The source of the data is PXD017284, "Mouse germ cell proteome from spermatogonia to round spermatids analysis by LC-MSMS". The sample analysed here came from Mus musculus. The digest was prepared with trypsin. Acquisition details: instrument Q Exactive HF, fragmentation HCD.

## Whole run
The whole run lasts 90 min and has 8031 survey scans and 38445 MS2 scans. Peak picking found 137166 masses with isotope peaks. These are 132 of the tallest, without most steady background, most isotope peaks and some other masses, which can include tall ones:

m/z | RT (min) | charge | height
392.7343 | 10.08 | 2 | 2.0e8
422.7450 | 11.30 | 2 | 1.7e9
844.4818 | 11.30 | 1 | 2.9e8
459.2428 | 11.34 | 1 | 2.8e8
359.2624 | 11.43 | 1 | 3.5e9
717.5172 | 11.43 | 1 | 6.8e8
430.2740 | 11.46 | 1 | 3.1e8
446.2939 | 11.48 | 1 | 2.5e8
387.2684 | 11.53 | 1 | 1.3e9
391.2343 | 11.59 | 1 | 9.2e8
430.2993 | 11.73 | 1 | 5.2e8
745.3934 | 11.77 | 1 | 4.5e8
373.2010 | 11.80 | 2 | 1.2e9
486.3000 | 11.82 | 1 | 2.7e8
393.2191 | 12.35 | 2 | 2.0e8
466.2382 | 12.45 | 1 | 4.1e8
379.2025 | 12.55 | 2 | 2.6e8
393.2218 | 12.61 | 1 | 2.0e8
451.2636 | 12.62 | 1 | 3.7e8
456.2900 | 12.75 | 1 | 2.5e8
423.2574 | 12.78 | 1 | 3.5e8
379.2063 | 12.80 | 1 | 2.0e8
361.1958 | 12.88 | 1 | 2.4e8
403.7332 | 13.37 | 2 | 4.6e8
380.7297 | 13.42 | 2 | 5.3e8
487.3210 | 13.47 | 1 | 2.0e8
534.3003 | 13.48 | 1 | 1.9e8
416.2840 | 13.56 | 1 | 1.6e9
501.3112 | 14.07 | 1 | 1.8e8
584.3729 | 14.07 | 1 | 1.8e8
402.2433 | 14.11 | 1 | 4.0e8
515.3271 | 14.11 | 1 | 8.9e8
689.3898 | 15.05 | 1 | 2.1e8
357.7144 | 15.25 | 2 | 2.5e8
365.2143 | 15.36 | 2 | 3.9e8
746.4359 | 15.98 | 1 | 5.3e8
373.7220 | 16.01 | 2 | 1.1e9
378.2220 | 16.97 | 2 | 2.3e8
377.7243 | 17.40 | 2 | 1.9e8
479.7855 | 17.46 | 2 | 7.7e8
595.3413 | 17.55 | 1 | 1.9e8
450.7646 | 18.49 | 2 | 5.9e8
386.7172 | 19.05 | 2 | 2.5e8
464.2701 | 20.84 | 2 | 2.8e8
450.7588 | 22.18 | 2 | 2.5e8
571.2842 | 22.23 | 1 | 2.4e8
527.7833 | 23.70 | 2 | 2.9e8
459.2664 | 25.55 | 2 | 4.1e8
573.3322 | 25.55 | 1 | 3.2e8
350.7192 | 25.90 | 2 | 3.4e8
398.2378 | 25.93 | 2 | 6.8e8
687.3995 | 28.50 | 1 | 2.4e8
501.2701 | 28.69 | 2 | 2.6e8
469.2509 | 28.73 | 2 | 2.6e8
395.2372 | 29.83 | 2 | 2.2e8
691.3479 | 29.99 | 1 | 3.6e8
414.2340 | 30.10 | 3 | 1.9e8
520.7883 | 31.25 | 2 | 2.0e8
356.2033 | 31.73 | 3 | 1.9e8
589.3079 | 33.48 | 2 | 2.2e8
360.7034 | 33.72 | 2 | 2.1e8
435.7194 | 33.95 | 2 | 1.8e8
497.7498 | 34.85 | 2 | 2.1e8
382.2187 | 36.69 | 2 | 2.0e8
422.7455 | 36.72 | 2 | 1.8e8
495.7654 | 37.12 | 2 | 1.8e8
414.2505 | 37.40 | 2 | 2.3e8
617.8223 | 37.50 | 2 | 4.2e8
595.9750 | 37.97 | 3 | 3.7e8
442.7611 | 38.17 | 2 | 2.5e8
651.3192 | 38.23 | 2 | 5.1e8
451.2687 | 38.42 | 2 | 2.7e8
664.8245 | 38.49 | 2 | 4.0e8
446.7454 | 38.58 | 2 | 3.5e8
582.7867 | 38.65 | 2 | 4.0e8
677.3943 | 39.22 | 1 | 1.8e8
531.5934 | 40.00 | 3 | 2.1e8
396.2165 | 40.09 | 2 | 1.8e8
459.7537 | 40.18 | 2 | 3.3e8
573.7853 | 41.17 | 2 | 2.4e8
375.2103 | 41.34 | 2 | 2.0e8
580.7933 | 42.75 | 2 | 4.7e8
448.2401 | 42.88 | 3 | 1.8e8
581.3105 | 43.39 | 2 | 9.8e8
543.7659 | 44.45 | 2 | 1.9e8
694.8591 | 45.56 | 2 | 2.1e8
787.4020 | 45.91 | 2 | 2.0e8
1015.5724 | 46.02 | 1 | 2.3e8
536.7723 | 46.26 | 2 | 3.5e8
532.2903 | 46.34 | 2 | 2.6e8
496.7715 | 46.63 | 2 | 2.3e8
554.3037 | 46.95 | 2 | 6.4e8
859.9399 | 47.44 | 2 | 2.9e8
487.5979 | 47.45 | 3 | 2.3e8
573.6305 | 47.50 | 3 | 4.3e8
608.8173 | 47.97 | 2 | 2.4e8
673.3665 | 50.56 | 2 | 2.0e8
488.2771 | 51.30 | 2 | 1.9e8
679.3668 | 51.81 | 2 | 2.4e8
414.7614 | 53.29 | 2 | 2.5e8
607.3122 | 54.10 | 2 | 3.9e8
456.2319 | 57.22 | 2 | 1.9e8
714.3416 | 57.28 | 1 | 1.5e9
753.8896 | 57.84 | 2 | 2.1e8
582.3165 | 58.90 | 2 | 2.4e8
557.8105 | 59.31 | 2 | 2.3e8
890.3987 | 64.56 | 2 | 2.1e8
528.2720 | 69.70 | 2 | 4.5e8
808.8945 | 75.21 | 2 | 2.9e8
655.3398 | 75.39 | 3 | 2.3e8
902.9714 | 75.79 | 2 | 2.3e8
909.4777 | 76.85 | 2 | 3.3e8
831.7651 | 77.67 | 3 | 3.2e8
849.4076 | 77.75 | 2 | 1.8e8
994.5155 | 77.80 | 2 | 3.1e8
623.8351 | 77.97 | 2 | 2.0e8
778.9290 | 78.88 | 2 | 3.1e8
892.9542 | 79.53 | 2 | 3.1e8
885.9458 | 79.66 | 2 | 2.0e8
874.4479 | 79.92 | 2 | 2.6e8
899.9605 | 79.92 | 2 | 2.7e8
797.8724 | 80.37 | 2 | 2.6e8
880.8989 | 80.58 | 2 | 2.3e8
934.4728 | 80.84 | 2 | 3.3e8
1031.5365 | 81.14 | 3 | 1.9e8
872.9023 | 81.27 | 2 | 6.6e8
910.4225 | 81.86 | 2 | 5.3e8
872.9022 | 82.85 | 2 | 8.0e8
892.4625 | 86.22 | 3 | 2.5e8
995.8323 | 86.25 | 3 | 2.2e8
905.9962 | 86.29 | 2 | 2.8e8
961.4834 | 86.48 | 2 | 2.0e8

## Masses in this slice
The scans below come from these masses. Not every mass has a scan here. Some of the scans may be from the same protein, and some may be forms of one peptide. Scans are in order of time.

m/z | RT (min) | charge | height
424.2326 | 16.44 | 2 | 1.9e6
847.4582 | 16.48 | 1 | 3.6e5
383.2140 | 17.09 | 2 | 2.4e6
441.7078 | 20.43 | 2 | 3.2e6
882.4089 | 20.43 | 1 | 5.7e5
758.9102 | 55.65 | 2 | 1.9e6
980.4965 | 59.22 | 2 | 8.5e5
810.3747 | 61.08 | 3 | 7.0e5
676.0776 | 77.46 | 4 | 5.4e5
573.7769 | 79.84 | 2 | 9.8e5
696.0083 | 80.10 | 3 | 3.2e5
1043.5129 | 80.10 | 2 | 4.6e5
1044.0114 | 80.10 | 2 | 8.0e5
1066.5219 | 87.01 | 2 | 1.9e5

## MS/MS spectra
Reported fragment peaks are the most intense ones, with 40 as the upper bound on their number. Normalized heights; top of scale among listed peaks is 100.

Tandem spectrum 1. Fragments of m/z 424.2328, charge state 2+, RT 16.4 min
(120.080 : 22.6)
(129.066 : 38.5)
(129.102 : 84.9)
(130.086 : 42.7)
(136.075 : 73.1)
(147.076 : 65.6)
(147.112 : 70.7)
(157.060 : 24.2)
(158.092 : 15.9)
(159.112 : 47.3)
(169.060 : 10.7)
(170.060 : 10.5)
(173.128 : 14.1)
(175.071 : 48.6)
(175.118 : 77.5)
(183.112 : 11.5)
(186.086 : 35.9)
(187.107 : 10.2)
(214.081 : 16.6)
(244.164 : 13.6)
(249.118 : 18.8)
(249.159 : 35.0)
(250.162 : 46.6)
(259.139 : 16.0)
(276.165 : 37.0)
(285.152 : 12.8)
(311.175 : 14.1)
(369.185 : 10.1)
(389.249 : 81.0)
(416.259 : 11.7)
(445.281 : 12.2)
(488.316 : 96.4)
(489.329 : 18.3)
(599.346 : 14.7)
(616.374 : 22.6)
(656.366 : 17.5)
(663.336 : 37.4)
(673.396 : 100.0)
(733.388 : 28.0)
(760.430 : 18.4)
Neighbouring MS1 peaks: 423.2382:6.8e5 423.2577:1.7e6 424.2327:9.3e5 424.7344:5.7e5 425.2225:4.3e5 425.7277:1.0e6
Plausible peptides:
1. SSGQVLTR (99%)
Fragment ions:
a2 147.08
b2-H2O 157.06
y1-NH3 158.09
b2 175.07
y1 175.12
internal-GQ 186.09
b3-H2O 214.08
y2-NH3 259.14
y2 276.17
internal-GQV 285.15
y3 389.25
y4 488.32
y5-NH3 599.35
y5 616.37
y6-NH3 656.37
y6 673.40
y7 760.43

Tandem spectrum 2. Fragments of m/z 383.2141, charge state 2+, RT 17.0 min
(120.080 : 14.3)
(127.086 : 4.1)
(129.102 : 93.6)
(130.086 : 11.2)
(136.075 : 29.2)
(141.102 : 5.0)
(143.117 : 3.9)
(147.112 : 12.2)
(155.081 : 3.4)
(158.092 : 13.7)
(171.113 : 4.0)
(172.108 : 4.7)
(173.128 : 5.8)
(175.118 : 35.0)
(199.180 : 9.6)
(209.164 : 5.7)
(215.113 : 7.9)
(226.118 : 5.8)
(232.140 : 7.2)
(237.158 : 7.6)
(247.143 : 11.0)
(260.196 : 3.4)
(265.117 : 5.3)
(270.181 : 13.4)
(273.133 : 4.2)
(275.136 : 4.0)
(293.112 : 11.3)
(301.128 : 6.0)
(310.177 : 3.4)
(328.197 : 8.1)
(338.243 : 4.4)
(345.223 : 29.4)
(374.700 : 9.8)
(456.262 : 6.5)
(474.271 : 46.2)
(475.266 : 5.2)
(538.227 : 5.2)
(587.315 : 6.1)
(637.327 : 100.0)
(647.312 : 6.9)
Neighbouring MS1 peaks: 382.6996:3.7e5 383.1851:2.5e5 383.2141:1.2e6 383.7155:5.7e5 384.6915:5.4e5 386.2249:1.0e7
Plausible peptides: no confident match

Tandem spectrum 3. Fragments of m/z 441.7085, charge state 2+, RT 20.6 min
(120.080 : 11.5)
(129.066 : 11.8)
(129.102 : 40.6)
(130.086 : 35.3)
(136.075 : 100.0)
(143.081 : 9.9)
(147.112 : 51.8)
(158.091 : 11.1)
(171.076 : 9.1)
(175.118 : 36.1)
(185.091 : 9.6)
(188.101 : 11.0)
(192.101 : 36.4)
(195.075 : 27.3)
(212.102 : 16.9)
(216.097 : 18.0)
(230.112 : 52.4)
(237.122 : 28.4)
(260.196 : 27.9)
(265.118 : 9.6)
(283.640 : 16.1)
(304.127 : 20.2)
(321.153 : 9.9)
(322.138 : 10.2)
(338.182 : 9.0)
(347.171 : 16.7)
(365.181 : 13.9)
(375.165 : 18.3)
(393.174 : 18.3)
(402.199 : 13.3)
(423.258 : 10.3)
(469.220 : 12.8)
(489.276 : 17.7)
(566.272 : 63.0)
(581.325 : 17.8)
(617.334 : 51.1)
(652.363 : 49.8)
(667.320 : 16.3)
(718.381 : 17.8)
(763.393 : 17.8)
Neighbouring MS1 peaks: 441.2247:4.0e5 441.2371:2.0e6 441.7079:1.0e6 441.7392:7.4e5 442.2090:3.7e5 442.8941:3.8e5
Plausible peptides:
1. NTTPMYR (99%)
Fragment ions:
imm(Y) 136.08
y1-NH3 158.09
y1 175.12
a2 188.10
b2 216.10
y4++ 283.64
y2-NH3 321.15
y2 338.18
y3 469.22
y4 566.27
y5 667.32
Probably co-isolated: YTGAGLSGR (2+, m/z 441.22): b2 265.12, b3 322.14, b4 393.17, y5 489.28, y7 617.33, y8 718.38

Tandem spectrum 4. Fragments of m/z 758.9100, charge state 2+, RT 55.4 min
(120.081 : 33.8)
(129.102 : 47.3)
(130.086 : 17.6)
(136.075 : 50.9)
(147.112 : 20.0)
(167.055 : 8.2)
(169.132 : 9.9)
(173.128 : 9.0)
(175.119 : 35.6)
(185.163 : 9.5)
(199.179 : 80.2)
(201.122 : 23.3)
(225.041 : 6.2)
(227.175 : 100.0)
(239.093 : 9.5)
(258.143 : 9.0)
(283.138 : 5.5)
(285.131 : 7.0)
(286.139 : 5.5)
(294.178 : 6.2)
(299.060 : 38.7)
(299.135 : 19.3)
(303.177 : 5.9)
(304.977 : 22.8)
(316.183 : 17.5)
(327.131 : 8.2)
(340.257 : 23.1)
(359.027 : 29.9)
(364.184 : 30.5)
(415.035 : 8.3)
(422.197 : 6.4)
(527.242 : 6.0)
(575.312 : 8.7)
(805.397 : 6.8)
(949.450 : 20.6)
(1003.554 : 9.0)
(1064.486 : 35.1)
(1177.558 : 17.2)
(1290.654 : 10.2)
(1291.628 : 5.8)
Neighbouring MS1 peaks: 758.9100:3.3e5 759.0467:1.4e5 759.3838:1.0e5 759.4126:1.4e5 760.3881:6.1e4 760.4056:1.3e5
Plausible peptides:
1. ILLLDGSTEGSGVQK (99%)
Fragment ions:
y1-H2O 129.10
y1-NH3 130.09
y1 147.11
a2 199.18
b2 227.18
y2-NH3 258.14
internal-LDG 286.14
b3 340.26
y6 575.31
y8 805.40
y10 949.45
y11 1064.49
y12 1177.56
y13 1290.65

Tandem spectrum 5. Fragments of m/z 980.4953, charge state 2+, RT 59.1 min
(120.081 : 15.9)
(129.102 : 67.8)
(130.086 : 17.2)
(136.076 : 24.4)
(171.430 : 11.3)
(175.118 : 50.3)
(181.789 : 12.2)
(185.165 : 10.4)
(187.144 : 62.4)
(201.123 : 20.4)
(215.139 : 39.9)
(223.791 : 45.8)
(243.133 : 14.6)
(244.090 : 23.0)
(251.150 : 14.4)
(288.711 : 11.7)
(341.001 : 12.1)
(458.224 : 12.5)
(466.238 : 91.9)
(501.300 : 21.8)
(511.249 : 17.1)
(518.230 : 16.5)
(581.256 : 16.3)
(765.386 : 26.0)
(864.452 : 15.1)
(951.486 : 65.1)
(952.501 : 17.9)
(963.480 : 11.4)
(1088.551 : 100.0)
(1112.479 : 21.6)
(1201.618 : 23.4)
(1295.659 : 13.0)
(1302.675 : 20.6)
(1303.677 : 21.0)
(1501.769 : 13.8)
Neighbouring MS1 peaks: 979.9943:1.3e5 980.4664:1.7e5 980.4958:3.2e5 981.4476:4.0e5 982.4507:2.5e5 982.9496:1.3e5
Plausible peptides:
1. TLQDAQTLHSVAIDSGFR selected as M+1 (99%)
Fragment ions:
imm(F) 120.08
y1 175.12
a2 187.14
b2 215.14
internal-QD 244.09
internal-LH 251.15
b4 458.22
y4 466.24
b5-H2O 511.25
y7 765.39
y8 864.45
y9 951.49
y10 1088.55
y11 1201.62
y12 1302.68
y12 13C 1303.68
y14 1501.77

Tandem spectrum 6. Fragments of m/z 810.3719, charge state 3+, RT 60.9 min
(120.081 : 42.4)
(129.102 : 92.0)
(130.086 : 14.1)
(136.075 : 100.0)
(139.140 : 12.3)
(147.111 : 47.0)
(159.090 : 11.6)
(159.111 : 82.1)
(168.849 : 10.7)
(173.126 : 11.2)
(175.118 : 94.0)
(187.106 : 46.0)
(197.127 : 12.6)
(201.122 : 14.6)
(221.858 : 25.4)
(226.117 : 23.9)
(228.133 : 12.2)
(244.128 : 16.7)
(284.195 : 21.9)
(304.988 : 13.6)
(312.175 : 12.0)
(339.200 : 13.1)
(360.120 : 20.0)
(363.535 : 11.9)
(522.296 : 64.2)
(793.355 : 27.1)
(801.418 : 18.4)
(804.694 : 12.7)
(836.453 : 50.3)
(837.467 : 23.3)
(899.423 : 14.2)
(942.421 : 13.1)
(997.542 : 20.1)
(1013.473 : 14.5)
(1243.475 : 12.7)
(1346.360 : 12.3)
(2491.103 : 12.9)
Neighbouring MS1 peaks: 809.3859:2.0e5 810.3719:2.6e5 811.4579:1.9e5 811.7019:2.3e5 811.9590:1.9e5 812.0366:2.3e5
Plausible peptides: no reliable match

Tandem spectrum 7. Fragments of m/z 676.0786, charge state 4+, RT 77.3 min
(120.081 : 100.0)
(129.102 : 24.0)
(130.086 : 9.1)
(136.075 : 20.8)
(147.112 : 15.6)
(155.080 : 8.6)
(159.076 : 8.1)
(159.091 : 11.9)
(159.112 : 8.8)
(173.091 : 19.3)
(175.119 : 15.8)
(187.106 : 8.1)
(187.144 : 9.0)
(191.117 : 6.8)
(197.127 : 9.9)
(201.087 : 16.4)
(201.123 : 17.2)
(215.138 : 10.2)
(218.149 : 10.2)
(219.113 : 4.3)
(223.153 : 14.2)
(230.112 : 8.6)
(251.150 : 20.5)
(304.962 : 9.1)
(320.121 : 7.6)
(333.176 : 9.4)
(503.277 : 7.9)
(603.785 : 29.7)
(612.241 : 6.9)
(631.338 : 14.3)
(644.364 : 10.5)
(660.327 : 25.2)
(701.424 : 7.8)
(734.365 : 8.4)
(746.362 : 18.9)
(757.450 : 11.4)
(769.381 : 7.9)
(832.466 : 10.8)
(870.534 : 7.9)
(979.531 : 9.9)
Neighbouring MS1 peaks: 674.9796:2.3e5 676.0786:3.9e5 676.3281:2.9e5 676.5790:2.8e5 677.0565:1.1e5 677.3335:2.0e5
Plausible peptides:
1. HLVGGERDPMNLFAFGDVDGAGIN[+0.9840]AK (90%)
Fragment ions:
imm(F) 120.08
y1-H2O 129.10
y1-NH3 130.09
y1 147.11
internal-FA-CO 191.12
y2-NH3 201.12
y2 218.15
internal-FA 219.11
a2 223.15
b2 251.15
internal-FGD 320.12
y3 333.18
y5 503.28
b11++ 603.79
y7 631.34
b12++ 660.33
y8 746.36
b14++ 769.38

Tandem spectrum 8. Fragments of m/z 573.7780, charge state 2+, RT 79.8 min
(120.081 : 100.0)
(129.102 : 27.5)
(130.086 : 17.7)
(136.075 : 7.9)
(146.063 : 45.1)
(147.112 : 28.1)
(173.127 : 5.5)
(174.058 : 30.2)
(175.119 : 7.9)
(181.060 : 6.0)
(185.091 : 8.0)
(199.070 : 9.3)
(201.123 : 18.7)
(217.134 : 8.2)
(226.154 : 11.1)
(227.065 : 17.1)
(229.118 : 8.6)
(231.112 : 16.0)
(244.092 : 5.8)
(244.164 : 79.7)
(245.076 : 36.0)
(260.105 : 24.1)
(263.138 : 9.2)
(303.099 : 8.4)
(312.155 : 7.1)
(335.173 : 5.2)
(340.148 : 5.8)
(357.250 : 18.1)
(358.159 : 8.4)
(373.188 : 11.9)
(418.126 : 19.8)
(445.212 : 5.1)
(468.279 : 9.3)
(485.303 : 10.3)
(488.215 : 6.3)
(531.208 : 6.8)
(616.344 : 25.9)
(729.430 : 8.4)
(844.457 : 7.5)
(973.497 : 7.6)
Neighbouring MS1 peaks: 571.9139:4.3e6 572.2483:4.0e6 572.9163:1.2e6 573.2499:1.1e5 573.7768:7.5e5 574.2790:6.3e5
Plausible peptides:
1. [+42.0106]-MEDIMQLPK (99%)
Fragment ions:
y1-H2O 129.10
y1-NH3 130.09
a1 146.06
y1 147.11
b1 174.06
internal-DI-CO 201.12
y2-H2O 226.15
internal-ED-H2O 227.07
internal-DI 229.12
y2 244.16
internal-ED 245.08
internal-MQ 260.11
b2 303.10
internal-EDI-H2O 340.15
y3 357.25
internal-EDI 358.16
internal-IMQ 373.19
b3 418.13
y4-NH3 468.28
y4 485.30
internal-DIMQ 488.22
b4 531.21
y5 616.34
y6 729.43
y7 844.46
y8 973.50

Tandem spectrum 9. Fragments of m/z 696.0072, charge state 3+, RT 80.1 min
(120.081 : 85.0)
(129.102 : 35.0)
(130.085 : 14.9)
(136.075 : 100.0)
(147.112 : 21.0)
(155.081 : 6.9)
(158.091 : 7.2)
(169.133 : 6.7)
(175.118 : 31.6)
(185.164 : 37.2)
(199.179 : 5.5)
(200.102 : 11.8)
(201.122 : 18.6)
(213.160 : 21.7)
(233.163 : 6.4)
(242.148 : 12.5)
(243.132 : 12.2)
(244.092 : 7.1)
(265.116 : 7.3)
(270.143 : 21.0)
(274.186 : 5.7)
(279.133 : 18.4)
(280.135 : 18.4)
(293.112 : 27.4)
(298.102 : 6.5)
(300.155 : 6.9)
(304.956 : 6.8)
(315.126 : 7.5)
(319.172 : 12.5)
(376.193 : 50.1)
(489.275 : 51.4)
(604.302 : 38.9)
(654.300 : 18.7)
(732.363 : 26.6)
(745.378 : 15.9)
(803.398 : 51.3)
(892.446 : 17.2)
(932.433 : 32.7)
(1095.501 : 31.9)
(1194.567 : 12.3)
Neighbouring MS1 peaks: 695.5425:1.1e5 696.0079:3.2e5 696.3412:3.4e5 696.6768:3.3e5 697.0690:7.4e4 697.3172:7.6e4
Plausible peptides:
1. VLAEGGFAFVYEAQDLGSGR (99%)
Fragment ions:
imm(F) 120.08
imm(Y) 136.08
y1-NH3 158.09
y1 175.12
a2 185.16
internal-AQ 200.10
b2 213.16
internal-QD 244.09
internal-YE-CO 265.12
internal-YE 293.11
internal-AQD 315.13
y3 319.17
y4 376.19
y5 489.28
y6 604.30
y7 732.36
b8 745.38
y8 803.40
b9 892.45
y9 932.43
y10 1095.50
y11 1194.57

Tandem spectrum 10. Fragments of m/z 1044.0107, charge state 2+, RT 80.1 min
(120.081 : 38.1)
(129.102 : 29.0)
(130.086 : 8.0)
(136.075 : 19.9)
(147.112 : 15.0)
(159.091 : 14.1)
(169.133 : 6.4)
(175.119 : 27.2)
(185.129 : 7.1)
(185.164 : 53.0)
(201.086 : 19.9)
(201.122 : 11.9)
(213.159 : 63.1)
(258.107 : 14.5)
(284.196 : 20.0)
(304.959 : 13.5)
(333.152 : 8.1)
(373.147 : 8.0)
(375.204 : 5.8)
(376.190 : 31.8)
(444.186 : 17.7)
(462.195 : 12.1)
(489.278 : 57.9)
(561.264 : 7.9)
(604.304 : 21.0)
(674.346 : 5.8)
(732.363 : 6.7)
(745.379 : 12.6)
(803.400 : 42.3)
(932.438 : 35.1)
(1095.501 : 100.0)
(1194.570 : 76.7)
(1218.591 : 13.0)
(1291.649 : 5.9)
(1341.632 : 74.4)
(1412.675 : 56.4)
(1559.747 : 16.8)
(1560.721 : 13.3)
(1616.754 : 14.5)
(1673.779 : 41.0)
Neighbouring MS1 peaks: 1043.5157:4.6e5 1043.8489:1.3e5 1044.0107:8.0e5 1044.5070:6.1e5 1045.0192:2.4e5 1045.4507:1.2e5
Plausible peptides:
1. VLAEGGFAFVYEAQDLGSGR selected as M+1 (99%)
Fragment ions:
imm(F) 120.08
imm(Y) 136.08
y1 175.12
internal-LA 185.13
a2 185.16
internal-AE 201.09
b2 213.16
internal-AEG 258.11
b3 284.20
internal-GGFA 333.15
y4 376.19
y5 489.28
y6 604.30
b7 674.35
y7 732.36
b8 745.38
y8 803.40
y9 932.44
y10 1095.50
y11 1194.57
y12 1341.63
y13 1412.68
y14 1559.75
y15 1616.75
y16 1673.78

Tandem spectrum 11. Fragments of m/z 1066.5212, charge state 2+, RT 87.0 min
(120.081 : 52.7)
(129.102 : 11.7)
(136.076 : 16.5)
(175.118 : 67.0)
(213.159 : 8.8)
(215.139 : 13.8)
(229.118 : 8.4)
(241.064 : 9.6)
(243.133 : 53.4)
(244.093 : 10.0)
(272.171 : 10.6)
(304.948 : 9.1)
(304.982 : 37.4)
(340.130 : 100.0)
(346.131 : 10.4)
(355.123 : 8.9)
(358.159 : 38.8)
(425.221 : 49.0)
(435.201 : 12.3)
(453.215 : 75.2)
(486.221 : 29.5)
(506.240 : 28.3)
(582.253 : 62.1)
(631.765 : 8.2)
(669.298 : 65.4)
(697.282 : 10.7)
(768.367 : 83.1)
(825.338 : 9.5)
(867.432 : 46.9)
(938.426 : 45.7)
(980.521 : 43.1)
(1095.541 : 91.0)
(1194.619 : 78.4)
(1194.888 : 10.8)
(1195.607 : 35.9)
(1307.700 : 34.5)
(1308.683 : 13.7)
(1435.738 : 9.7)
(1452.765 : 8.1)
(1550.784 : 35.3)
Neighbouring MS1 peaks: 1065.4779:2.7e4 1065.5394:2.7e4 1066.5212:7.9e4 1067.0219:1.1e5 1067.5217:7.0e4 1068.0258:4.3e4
Plausible peptides:
1. C[+39.9949]PVLEDQLVDLVVYAMER (75%)
2. other (25%)
Fragment ions:
imm(Y) 136.08
y1 175.12
internal-VL 213.16
internal-LE-CO 215.14
internal-DL 229.12
b2 241.06
internal-LE 243.13
internal-DQ 244.09
b3 340.13
internal-LED 358.16
a4 425.22
y3 435.20
b4 453.22
internal-LEDQ 486.22
y4 506.24
b5 582.25
y5 669.30
b6 697.28
y6 768.37
b7 825.34
y7 867.43
b8 938.43
y8 980.52
y9 1095.54
y10 1194.62
y11 1307.70
y12 1435.74
y13 1550.78

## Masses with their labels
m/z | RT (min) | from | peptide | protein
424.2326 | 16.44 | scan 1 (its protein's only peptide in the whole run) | SSGQVLTR | Sugp2 (rests on one peptide)
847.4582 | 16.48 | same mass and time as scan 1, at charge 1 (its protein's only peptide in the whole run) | SSGQVLTR | Sugp2 (rests on one peptide)
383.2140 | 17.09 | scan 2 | unassigned | -
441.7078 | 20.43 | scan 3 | NTTPMYR | Gak
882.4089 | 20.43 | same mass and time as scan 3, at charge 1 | NTTPMYR | Gak
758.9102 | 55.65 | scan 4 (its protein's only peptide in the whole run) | ILLLDGSTEGSGVQK | Tyw3 (rests on one peptide)
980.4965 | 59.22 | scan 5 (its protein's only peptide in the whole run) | TLQDAQTLHSVAIDSGFR selected as M+1 | Tyw3 (rests on one peptide)
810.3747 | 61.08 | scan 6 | unassigned | -
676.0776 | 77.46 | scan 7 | HLVGGERDPMNLFAFGDVDGAGIN[+0.9840]AK | Nhlrc2
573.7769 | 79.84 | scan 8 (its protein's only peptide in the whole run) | [+42.0106]-MEDIMQLPK | Rpa3 (rests on one peptide)
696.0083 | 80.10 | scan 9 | VLAEGGFAFVYEAQDLGSGR | Gak
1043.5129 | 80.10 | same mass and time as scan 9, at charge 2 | VLAEGGFAFVYEAQDLGSGR | Gak
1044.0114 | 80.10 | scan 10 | VLAEGGFAFVYEAQDLGSGR selected as M+1 | Gak
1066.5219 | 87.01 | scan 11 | C[+39.9949]PVLEDQLVDLVVYAMER (uncertain) | Med23, if the peptide is right

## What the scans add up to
- Scans 3, 9 and 10: 2 peptides of Cyclin-G-associated kinase (Gak, Q99KY4). These scans cover residues 45-64 and 221-227 of its 1305 residues.
- Scans 4 and 5: 2 peptides of tRNA wybutosine-synthesizing protein 3 homolog (Tyw3, Q8BSA9). These scans cover residues 53-67 and 111-128 of its 257 residues.